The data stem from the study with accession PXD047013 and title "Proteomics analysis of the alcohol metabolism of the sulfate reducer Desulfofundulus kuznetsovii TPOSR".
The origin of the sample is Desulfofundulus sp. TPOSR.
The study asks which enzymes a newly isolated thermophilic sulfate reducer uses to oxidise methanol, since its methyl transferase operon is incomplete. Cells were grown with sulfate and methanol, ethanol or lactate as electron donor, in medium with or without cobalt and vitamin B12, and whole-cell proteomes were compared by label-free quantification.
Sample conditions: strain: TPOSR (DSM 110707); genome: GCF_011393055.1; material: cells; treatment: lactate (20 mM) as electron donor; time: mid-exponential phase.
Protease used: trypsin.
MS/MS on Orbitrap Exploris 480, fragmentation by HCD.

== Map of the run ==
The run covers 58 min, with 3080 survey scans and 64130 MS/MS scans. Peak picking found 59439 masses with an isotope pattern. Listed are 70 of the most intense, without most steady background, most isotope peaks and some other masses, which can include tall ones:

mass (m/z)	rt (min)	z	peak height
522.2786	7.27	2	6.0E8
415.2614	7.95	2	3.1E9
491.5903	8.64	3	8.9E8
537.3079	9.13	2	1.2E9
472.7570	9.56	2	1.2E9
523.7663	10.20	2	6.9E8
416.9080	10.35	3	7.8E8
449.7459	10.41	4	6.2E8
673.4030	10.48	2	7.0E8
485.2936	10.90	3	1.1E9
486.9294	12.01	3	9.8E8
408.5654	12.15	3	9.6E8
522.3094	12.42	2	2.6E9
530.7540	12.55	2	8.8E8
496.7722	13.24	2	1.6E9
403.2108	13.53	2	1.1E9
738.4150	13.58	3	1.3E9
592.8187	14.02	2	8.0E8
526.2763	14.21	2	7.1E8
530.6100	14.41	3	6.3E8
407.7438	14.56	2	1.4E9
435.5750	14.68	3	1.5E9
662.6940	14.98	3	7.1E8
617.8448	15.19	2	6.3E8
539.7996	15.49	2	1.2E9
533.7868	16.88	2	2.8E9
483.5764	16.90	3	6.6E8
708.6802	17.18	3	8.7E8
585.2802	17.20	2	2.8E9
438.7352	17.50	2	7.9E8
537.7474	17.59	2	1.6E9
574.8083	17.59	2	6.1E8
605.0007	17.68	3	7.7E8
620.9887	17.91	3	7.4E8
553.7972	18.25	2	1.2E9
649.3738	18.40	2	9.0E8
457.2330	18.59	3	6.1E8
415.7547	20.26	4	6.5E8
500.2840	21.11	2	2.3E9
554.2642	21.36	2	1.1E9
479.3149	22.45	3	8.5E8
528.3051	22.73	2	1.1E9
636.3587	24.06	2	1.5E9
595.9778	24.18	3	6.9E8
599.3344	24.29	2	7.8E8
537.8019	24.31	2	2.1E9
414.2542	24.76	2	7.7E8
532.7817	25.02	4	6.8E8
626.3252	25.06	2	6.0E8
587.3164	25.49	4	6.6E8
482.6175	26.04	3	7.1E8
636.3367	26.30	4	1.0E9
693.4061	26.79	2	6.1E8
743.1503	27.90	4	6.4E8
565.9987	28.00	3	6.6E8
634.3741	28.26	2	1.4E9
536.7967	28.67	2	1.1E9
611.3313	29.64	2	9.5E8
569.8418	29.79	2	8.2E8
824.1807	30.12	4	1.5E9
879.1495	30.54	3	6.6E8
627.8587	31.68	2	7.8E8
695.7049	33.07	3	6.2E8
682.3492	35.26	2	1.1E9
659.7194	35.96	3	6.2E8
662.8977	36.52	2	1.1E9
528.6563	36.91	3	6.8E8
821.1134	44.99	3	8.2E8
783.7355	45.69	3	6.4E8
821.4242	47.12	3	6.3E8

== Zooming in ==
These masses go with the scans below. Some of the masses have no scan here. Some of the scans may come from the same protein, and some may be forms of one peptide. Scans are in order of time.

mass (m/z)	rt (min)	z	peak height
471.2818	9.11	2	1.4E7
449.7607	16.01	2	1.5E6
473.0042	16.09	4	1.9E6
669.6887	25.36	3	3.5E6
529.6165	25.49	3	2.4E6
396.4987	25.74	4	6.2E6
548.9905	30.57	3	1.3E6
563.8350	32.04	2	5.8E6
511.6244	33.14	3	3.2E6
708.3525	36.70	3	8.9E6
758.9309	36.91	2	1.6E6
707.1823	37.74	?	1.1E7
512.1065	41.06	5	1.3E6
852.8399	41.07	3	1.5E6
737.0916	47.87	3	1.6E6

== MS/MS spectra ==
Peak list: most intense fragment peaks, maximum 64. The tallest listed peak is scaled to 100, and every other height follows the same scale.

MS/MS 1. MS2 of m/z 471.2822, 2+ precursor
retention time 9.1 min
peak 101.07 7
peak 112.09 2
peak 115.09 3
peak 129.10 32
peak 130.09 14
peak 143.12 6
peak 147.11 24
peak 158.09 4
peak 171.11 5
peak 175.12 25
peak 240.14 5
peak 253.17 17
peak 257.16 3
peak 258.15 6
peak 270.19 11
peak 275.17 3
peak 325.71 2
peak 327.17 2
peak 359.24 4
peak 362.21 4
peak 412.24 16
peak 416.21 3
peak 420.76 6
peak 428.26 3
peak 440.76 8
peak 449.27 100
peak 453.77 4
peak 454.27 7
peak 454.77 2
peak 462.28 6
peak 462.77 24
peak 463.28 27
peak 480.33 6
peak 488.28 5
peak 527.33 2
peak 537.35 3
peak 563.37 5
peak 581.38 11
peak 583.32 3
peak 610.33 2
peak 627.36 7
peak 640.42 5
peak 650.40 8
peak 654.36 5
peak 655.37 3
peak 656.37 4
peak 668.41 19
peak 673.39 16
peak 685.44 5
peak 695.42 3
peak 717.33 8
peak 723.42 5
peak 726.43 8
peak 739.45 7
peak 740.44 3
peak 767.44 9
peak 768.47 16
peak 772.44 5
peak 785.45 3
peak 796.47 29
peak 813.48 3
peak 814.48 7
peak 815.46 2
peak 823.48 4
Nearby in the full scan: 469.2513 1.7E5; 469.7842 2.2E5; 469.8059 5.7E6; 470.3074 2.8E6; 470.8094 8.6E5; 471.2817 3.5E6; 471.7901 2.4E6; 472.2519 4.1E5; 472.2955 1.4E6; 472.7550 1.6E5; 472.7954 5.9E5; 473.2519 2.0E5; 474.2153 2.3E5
Peaks accounted for: 112.09 immonium R-NH3, 158.09 y1-NH3, 171.11 a2, 175.12 y1, 270.19 y2-H2O, 359.24 y3, 412.24 y7-NH3^2+, 420.76 y7^2+, 454.27 b4, 462.28 precursor-H2O^2+, 462.77 precursor-NH3^2+, 463.28 precursor-NH3^2+ 13C, 488.28 y4, 583.32 b5, 627.36 y5-NH3, 654.36 b6, 726.43 y6-NH3, 739.45 a7, 767.44 b7, 823.48 y7-NH3
Suggested sequence: TPVREAIR
ID confidence: 0.99

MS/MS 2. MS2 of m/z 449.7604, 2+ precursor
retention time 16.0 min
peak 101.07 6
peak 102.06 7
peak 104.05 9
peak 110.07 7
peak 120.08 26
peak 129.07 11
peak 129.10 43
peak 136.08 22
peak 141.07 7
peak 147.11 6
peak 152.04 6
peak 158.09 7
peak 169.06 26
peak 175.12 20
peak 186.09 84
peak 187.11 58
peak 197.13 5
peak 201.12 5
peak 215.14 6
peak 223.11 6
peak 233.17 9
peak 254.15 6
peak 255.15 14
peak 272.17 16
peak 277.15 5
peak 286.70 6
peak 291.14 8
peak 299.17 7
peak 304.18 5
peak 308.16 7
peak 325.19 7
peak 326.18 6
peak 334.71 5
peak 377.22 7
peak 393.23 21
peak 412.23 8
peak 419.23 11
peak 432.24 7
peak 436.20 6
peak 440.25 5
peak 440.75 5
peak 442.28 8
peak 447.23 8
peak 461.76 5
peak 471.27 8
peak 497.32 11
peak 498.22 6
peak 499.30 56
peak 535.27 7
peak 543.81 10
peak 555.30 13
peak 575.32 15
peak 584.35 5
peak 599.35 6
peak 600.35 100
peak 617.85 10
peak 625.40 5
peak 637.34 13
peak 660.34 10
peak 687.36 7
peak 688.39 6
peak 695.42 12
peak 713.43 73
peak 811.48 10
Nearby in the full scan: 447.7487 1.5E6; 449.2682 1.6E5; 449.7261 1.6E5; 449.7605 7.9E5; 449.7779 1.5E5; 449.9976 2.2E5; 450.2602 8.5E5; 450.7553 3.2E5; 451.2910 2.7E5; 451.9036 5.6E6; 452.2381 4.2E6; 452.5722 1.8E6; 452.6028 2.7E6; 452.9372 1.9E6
Peaks accounted for: 101.07 immonium Q, 158.09 a2, 169.06 b2-NH3, 175.12 y1, 186.09 b2, 197.13 LT-H2O internal, 215.14 LT internal, 255.15 y2-NH3, 272.17 y2, 299.17 b3, 325.19 GGIP internal, 440.75 precursor-H2O^2+, 442.28 y4, 499.30 y5, 600.35 y6, 695.42 y7-H2O, 713.43 y7
Suggested sequence: GQLTGGIPR
ID confidence: 0.99

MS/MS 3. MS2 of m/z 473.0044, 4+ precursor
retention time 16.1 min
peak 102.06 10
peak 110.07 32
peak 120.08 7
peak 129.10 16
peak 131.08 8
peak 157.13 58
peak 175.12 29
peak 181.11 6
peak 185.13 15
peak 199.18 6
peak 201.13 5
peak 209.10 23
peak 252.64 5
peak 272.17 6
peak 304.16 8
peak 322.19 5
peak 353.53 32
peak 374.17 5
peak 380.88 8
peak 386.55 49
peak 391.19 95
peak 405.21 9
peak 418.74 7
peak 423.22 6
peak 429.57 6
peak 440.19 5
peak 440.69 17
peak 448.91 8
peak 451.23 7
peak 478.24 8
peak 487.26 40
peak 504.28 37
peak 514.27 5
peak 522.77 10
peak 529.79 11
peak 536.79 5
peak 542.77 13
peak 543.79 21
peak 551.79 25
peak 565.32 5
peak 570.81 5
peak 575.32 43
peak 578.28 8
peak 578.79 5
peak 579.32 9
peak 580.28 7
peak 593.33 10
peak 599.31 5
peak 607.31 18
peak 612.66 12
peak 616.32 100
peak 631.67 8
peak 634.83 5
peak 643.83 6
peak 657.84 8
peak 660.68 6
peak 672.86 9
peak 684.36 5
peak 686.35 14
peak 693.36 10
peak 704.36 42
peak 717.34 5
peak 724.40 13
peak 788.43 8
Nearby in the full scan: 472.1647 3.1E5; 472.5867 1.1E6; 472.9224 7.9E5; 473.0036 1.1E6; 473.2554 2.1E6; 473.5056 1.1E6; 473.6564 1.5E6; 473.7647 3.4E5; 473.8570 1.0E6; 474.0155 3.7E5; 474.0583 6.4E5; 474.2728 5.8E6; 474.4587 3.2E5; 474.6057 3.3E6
Peaks accounted for: 102.06 immonium E, 110.07 immonium H, 157.13 AL-CO internal, 175.12 y1, 181.11 a2, 185.13 AL internal, 201.13 IS internal, 209.10 b2, 252.64 y4^2+, 304.16 y2, 322.19 b3, 374.17 y3-NH3, 391.19 y3, 423.22 b7^2+, 451.23 b4, 478.24 b8-H2O^2+, 487.26 b8^2+, 504.28 y4, 514.27 y9-NH3^2+, 543.79 b9^2+, 575.32 y5, 580.28 b5, 593.33 b10^2+, 657.84 b11^2+, 684.36 b12-H2O^2+, 686.35 y6-H2O, 693.36 b12^2+, 704.36 y6, 717.34 b6
Suggested sequence: HALEEHKQIVEAISER
ID confidence: 0.99

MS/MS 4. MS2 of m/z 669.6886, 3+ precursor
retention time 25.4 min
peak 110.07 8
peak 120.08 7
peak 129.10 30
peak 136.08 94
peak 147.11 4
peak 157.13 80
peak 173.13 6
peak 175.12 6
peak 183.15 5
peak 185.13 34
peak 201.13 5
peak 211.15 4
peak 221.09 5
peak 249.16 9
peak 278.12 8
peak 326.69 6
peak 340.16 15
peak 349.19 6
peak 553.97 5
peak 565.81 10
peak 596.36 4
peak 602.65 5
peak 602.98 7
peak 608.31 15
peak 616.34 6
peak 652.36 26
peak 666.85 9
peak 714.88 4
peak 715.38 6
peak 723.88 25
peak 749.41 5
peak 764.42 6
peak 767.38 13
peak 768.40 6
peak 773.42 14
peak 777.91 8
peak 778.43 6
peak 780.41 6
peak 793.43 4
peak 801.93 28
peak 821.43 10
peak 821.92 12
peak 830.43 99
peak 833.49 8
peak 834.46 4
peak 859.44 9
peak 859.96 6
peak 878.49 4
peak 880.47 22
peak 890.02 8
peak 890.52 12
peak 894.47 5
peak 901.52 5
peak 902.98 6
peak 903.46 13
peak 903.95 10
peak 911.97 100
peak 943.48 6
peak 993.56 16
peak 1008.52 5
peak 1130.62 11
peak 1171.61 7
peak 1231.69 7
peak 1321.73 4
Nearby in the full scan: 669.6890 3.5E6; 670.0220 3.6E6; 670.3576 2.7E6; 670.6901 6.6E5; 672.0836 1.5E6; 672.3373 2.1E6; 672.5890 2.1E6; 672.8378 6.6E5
Peaks accounted for: 110.07 immonium H, 136.08 immonium Y, 157.13 a2, 185.13 b2, 221.09 YG internal, 278.12 YGG internal, 326.69 y6^2+, 340.16 y3, 565.81 y10^2+, 608.31 y17^3+, 616.34 y11^2+, 652.36 y6, 666.85 y12^2+, 714.88 y13-H2O^2+, 715.38 y13-NH3^2+, 723.88 y13^2+, 764.42 y14-H2O^2+, 767.38 y7, 773.42 y14^2+, 801.93 y15^2+, 821.43 y16-H2O^2+, 821.92 y16-NH3^2+, 830.43 y16^2+, 834.46 b16^2+, 859.44 b9-H2O, 880.47 y8, 903.46 y17-NH3^2+, 911.97 y17^2+, 993.56 y9, 1130.62 y10
Suggested sequence: ALYGGVNTTHILDGRVPHS
ID confidence: 0.99

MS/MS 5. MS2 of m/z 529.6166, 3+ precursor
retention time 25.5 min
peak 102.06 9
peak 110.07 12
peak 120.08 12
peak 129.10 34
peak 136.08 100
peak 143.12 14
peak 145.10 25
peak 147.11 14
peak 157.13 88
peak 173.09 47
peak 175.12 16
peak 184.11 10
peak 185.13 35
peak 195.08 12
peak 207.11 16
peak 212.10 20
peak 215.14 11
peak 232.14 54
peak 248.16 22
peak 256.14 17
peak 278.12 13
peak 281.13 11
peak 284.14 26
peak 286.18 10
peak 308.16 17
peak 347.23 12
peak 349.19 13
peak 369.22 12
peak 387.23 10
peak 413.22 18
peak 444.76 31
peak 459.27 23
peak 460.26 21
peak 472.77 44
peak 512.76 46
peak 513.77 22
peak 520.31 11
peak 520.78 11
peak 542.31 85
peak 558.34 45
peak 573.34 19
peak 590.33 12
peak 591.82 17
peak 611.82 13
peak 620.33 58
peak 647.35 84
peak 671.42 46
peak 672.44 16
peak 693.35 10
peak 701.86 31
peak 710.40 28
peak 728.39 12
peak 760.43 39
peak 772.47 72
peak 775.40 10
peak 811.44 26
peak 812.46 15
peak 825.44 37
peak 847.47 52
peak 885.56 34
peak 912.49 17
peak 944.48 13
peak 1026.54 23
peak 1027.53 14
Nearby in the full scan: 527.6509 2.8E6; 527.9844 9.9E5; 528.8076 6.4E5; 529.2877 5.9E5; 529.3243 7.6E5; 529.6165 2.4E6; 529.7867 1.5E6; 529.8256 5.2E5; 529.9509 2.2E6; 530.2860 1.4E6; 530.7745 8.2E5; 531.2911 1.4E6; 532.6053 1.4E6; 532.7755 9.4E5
Against scan 4, the neutral mass is about 420.22 Da lighter. The peaks in common include that scan's b2. Moved by the same mass, divided by the ion's charge: that scan's y6 to 232.14 (y2 here), y8 to 460.26 (y4 here), y9 to 573.34 (y5 here), y10 to 710.40 (y6 here), y13^2+ to 513.77 (y9^2+ here).
Peaks accounted for: 110.07 immonium H, 136.08 immonium Y, 157.13 a2, 175.12 y1, 185.13 b2, 232.14 y2, 278.12 YGG internal, 460.26 y4, 513.77 y9^2+, 573.34 y5, 591.82 y11^2+, 611.82 y12-NH3^2+, 620.33 y12^2+, 693.35 y13-NH3^2+, 701.86 y13^2+, 710.40 y6, 811.44 y7, 912.49 y8, 1026.54 y9
Suggested sequence: ALYGGVNTTHILDGR
ID confidence: 0.99

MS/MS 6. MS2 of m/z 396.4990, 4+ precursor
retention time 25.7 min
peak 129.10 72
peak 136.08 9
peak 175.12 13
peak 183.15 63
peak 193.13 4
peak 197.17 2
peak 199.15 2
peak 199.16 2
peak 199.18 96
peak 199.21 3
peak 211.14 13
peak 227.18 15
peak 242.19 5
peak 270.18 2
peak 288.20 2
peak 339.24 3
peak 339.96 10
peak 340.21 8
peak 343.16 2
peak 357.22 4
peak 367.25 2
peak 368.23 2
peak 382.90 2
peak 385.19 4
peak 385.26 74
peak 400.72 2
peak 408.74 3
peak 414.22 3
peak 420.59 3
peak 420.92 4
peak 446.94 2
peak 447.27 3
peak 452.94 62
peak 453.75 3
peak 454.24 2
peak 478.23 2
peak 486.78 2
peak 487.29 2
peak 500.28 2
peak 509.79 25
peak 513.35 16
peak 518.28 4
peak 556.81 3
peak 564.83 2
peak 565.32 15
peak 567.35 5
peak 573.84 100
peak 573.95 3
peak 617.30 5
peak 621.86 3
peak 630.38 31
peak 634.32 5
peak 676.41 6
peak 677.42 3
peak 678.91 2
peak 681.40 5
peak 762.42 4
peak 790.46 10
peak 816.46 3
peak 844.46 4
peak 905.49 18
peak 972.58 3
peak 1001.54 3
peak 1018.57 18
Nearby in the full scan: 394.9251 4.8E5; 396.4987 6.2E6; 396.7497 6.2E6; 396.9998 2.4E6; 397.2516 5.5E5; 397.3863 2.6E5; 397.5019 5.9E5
Peaks accounted for: 136.08 immonium Y, 175.12 y1, 183.15 IP-CO internal, 193.13 y3^2+, 199.18 a2, 211.14 IP internal, 227.18 b2, 242.19 IK internal, 288.20 y2, 339.24 PIK internal, 339.96 y11^4+, 340.21 y11^4+ 13C, 343.16 LDN internal, 357.22 KLD internal, 367.25 y3-H2O, 368.23 y3-NH3, 382.90 y9^3+, 385.26 y3, 420.59 y10^3+, 420.92 y10^3+ 13C, 452.94 y11^3+, 509.79 y8^2+, 513.35 y4, 564.83 y9-H2O^2+, 565.32 y9-NH3^2+, 567.35 PIKLD internal, 573.84 y9^2+, 621.86 y10-NH3^2+, 630.38 y10^2+, 681.40 PIKLDN internal, 790.46 y6, 905.49 y7, 1001.54 y8-NH3, 1018.57 y8
Suggested sequence: LIPIKLDNYKPLR
ID confidence: 0.99

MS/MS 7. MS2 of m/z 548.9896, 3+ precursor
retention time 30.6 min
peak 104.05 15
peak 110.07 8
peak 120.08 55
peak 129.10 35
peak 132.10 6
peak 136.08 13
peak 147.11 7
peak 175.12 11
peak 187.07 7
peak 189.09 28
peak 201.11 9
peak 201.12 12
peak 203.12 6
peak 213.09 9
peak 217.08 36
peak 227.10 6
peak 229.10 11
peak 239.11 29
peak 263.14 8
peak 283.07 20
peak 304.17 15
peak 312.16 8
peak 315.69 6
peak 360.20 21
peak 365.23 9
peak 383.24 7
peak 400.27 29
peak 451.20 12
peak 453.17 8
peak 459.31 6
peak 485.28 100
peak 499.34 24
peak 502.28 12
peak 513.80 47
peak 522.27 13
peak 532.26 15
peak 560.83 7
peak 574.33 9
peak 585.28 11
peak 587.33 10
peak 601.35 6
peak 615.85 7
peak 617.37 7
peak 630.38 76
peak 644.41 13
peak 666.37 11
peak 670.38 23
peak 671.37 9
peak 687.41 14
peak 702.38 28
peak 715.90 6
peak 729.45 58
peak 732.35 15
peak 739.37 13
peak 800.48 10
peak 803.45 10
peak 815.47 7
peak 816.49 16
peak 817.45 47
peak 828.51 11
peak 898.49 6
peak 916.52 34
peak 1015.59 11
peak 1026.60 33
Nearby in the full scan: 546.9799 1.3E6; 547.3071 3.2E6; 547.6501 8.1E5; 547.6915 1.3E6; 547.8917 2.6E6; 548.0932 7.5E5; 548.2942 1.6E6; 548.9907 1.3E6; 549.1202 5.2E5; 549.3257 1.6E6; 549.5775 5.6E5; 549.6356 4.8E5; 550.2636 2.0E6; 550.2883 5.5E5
Peaks accounted for: 104.05 immonium M, 120.08 immonium F, 129.10 y1-H2O, 147.11 y1, 304.17 GFV internal, 315.69 y5^2+, 365.23 y6^2+, 383.24 y3-NH3, 400.27 y3, 499.34 y4, 630.38 y5, 670.38 b6, 729.45 y6, 817.45 b7, 828.51 y7, 916.52 b8, 1015.59 b9
Suggested sequence: KLELEGFVVMVPRK
ID confidence: 0.99

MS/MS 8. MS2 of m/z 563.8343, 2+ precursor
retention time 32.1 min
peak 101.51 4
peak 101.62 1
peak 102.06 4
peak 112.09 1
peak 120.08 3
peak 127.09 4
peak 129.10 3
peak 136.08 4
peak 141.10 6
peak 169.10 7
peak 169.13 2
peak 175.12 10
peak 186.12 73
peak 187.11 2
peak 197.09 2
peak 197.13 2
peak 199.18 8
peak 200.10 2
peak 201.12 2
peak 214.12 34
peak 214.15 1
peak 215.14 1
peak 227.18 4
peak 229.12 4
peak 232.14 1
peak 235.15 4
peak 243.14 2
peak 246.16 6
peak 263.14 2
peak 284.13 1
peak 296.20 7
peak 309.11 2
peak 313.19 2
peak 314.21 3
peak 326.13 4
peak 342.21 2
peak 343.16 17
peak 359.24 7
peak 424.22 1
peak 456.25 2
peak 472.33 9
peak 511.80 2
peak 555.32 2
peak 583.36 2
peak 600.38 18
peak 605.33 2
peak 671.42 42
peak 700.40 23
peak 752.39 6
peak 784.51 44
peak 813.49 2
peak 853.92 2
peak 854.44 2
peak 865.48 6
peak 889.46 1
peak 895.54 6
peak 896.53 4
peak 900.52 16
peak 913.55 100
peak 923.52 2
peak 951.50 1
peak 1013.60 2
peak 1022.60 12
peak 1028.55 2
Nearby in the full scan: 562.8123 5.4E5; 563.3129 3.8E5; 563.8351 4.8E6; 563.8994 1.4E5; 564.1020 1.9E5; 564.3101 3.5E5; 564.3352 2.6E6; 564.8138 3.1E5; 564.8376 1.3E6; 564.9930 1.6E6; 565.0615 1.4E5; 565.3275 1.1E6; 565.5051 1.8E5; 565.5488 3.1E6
Peaks accounted for: 102.06 immonium E, 112.09 immonium R-NH3, 175.12 y1, 186.12 a2, 197.09 b2-NH3, 200.10 AQ internal, 201.12 VE-CO internal, 214.12 b2, 229.12 VE internal, 243.14 EL internal, 246.16 y2, 313.19 LAQ internal, 326.13 b3-NH3, 343.16 b3, 359.24 y3, 456.25 b4, 472.33 y4, 555.32 precursor-NH3^2+, 583.36 y5-NH3, 600.38 y5, 671.42 y6, 784.51 y7, 895.54 y8-H2O, 896.53 y8-NH3, 913.55 y8
Suggested sequence: NVELAQILAR
ID confidence: 0.99
Likely also present: ILSIPSELVR, charge 2, m/z 563.85; its peaks: 227.18 b2, 314.21 b3, 700.40 y6, 813.49 y7, 900.52 y8, 1013.60 y9

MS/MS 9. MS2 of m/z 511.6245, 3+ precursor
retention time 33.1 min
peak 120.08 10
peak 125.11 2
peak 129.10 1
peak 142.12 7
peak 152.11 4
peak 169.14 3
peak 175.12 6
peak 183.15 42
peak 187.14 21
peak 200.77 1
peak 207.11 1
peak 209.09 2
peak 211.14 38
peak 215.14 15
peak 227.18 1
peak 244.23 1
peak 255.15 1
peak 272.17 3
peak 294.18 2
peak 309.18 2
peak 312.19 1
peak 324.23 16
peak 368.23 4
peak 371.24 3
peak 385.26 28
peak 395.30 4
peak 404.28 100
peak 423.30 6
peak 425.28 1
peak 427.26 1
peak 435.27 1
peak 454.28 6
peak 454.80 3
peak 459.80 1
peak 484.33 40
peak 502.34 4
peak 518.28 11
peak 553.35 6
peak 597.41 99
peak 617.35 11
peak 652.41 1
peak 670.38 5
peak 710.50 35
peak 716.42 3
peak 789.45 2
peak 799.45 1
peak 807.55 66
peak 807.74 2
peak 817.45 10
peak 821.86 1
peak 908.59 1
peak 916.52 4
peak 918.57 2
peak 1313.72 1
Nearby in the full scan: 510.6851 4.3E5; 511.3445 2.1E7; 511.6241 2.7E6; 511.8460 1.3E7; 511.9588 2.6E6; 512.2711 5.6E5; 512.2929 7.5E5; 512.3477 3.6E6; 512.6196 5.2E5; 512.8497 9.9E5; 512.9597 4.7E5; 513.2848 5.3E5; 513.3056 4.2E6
Relative to scan 7, this peptide measures about 112.10 Da lighter. Shared peaks include that scan's b6, b7 and b8. Shifted by that mass, divided by the ion's charge: scan 7's y5 to 518.28 (y4 here), y6 to 617.35 (y5 here), y6^2+ to 309.18 (y5^2+ here), y7 to 716.42 (y6 here).
Peaks accounted for: 120.08 immonium F, 175.12 y1, 255.15 y2-NH3, 272.17 y2, 309.18 y5^2+, 371.24 y3, 454.28 y4-CH4SO, 518.28 y4, 553.35 y5-CH4SO, 617.35 y5, 670.38 b6, 716.42 y6, 789.45 a7, 817.45 b7, 916.52 b8
Suggested sequence: KLELEGFVVM(ox)VPR
ID confidence: 0.90

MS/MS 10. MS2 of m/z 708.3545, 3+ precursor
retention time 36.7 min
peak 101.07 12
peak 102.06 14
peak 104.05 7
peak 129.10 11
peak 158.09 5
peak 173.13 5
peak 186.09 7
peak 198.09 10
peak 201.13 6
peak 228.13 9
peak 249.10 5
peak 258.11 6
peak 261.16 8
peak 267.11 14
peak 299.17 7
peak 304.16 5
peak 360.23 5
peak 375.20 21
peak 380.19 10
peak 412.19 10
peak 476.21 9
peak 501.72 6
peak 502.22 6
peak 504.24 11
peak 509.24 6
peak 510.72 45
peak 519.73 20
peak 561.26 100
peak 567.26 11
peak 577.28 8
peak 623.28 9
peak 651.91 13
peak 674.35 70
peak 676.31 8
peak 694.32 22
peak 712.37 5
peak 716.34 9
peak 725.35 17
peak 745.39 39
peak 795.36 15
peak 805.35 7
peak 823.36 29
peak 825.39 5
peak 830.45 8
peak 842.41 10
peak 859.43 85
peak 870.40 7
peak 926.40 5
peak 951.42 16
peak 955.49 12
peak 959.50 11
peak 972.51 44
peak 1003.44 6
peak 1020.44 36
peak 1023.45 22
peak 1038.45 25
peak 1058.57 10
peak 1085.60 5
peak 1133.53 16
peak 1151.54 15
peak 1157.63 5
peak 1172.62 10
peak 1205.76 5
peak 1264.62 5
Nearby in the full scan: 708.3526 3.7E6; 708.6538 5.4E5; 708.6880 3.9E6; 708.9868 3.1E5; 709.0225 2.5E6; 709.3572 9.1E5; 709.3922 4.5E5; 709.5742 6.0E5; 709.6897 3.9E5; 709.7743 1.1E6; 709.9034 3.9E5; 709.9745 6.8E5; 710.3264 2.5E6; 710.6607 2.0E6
Peaks accounted for: none
Suggested sequence: unassigned

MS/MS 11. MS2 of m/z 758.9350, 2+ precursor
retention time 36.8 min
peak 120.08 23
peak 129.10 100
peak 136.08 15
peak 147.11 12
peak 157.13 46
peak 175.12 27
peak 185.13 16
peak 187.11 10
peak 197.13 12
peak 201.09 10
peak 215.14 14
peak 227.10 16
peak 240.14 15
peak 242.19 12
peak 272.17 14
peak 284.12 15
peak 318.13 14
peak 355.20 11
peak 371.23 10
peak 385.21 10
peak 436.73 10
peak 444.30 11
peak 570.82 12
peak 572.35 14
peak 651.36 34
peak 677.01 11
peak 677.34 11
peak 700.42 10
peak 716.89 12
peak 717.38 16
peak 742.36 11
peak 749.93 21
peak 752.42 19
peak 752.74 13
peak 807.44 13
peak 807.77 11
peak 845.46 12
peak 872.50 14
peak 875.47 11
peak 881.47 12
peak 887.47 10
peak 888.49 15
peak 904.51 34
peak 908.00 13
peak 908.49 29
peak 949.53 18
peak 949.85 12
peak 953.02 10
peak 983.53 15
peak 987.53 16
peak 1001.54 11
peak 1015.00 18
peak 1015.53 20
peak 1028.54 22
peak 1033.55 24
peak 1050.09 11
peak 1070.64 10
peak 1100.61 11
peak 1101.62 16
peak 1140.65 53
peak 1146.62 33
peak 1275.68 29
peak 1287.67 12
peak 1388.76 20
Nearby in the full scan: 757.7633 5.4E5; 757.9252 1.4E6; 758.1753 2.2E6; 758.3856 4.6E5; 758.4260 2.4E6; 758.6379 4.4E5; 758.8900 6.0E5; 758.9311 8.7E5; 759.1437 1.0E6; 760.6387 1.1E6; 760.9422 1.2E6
Compared with scan 9, the neutral mass is about 16.00 Da lighter. The peaks in common include that scan's y1 and y2. Shifted by that mass: scan 9's y6 to 700.42.
Peaks accounted for: 120.08 immonium F, 175.12 y1, 242.19 b2, 272.17 y2, 371.23 b3, 700.42 y6, 749.93 precursor-H2O^2+, 887.47 y8-NH3, 904.51 y8, 1015.53 y9-H2O, 1033.55 y9, 1146.62 b10, 1275.68 y11, 1388.76 y12
Suggested sequence: KLELEGFVVMVPR
ID confidence: 0.99

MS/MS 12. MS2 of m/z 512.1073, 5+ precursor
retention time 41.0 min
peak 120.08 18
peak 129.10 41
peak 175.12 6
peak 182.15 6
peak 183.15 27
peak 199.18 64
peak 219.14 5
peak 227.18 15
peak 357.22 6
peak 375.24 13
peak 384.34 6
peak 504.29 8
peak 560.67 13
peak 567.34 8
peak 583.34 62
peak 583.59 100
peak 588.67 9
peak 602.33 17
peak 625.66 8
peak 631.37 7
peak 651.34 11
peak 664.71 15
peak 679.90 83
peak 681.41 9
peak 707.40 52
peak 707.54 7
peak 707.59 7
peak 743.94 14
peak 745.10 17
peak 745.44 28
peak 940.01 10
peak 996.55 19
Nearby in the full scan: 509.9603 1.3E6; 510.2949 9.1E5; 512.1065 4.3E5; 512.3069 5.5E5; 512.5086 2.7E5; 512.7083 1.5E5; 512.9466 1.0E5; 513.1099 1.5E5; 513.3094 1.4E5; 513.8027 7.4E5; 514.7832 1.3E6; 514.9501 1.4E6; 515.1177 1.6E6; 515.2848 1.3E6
Compared with scan 6, this peptide measures about 973.53 Da heavier. The peaks in common include that scan's b2 and y1. Moved by the same mass, divided by the ion's charge: scan 6's y3^2+ to 679.90 (y11^2+ here), y8^2+ to 996.55 (y16^2+ here), y9^3+ to 707.40 (y17^3+ here), y10^3+ to 745.10 (y18^3+ here).
Peaks accounted for: 120.08 immonium F, 175.12 y1, 199.18 a2, 227.18 b2, 357.22 KLD internal, 375.24 y3, 504.29 y4, 588.67 y14^3+, 631.37 y10^2+, 651.34 y5, 664.71 y16^3+, 679.90 y11^2+, 707.40 y17^3+, 743.94 y12^2+, 745.10 y18^3+, 940.01 y15^2+, 996.55 y16^2+
Suggested sequence: LIPIKLDNYKPLRELVFESLR
ID confidence: 0.99

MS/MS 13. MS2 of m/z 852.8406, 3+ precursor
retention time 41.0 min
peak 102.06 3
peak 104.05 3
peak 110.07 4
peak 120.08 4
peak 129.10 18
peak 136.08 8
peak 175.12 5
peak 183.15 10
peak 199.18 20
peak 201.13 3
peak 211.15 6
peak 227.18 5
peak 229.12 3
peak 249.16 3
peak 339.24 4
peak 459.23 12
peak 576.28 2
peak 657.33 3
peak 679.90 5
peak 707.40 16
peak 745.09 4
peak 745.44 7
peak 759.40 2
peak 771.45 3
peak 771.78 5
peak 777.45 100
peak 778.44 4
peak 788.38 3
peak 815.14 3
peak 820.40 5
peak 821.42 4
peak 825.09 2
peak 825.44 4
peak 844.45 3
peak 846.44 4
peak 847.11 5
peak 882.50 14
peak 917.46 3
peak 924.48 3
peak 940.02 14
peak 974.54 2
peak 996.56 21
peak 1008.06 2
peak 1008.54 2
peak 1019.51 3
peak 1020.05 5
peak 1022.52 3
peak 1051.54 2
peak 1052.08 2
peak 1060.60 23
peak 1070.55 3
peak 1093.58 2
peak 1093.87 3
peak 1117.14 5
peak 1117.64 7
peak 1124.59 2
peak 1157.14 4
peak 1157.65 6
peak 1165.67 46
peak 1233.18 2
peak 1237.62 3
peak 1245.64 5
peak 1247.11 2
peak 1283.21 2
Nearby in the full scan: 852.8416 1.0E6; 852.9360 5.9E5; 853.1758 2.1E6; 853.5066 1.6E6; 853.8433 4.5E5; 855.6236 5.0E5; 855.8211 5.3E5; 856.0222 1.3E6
Same neutral mass as scan 12, in a different charge state and at about the same time. Shared peaks include scan 12's b2, y1, y11^2+, y15^2+ and y16^2+.
Peaks accounted for: 102.06 immonium E, 120.08 immonium F, 136.08 immonium Y, 175.12 y1, 199.18 a2, 227.18 b2, 339.24 PIK internal, 679.90 y11^2+, 777.45 y19^3+, 882.50 y14^2+, 940.02 y15^2+, 974.54 y8-H2O, 996.56 y16^2+, 1052.08 y17-NH3^2+, 1060.60 y17^2+, 1117.14 y18^2+, 1117.64 y18^2+ 13C, 1165.67 y19^2+
Suggested sequence: LIPIKLDNYKPLRELVFESLR
ID confidence: 0.90

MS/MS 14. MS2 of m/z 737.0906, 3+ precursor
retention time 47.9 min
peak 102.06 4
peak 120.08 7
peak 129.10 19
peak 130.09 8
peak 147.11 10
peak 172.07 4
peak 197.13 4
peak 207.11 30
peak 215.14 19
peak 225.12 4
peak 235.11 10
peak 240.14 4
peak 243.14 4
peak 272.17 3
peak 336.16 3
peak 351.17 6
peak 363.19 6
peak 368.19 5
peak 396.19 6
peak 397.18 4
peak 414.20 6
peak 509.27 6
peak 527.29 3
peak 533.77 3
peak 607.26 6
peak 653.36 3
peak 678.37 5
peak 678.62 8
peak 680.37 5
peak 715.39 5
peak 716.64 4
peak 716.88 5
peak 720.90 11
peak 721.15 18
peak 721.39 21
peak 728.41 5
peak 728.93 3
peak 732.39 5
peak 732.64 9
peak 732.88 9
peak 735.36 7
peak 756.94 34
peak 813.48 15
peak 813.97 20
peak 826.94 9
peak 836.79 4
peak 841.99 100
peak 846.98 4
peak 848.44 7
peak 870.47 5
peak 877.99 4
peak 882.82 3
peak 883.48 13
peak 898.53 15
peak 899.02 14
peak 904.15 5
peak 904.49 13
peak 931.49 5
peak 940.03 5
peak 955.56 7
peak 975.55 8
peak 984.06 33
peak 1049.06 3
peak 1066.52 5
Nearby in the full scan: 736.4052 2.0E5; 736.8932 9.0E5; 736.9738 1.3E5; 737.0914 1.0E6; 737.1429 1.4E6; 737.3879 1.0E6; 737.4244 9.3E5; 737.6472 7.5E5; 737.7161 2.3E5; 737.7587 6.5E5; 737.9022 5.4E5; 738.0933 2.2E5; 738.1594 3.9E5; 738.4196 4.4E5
Peaks accounted for: 172.07 GN internal, 215.14 a2, 225.12 b2-H2O, 396.19 b4-H2O, 397.18 b4-NH3, 414.20 b4, 509.27 b5-H2O, 527.29 b5, 756.94 y14^2+, 813.48 y15^2+, 841.99 y16^2+, 898.53 y17^2+, 955.56 y18^2+, 975.55 y19-NH3^2+, 984.06 y19^2+
Suggested sequence: E(me)VGNIGLGNAVTSLAQLINRR
ID confidence: 0.40

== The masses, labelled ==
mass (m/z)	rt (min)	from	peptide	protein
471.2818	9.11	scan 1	TPVREAIR	DNA-binding transcriptional regulator, GntR family (A0A1M6CUF7)
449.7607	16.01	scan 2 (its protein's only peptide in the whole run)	GQLTGGIPR	whiA (rests on one peptide)
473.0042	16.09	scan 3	HALEEHKQIVEAISER	DNA-binding transcriptional regulator, GntR family (A0A1M6CUF7)
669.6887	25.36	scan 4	ALYGGVNTTHILDGRVPHS	argB
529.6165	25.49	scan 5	ALYGGVNTTHILDGR	argB
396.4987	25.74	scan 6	LIPIKLDNYKPLR	DNA-binding transcriptional regulator, GntR family (A0A1M6CUF7)
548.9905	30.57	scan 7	KLELEGFVVMVPRK	DNA-binding transcriptional regulator, GntR family (A0A1M6CUF7)
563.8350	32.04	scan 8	NVELAQILAR	DNA-binding transcriptional regulator, GntR family (A0A1M6CUF7)
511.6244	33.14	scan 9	KLELEGFVVM(ox)VPR	DNA-binding transcriptional regulator, GntR family (A0A1M6CUF7)
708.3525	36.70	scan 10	no label	-
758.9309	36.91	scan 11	KLELEGFVVMVPR	DNA-binding transcriptional regulator, GntR family (A0A1M6CUF7)
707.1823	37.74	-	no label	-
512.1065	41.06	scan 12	LIPIKLDNYKPLRELVFESLR	DNA-binding transcriptional regulator, GntR family (A0A1M6CUF7)
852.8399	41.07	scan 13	LIPIKLDNYKPLRELVFESLR	DNA-binding transcriptional regulator, GntR family (A0A1M6CUF7)
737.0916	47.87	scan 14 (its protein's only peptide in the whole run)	E(me)VGNIGLGNAVTSLAQLINRR (only a guess)	CheY-P-specific phosphatase CheC (A0A6N7IP88), if the peptide is right (rests on one peptide)

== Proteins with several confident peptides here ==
- Scans 1, 3, 6, 7, 8, 9, 11, 12 and 13: 7 peptides of DNA-binding transcriptional regulator, GntR family (SAMN02745219_00758, A0A1M6CUF7, Desulfofundulus thermosubterraneus). These scans cover residues 6-26, 54-75 and 182-207 of its 226 residues.
- Scans 4 and 5: 2 peptides of Acetylglutamate kinase (argB, A0A1M6J1V5, Desulfofundulus thermosubterraneus). These scans cover residues 260-278 of its 295 residues.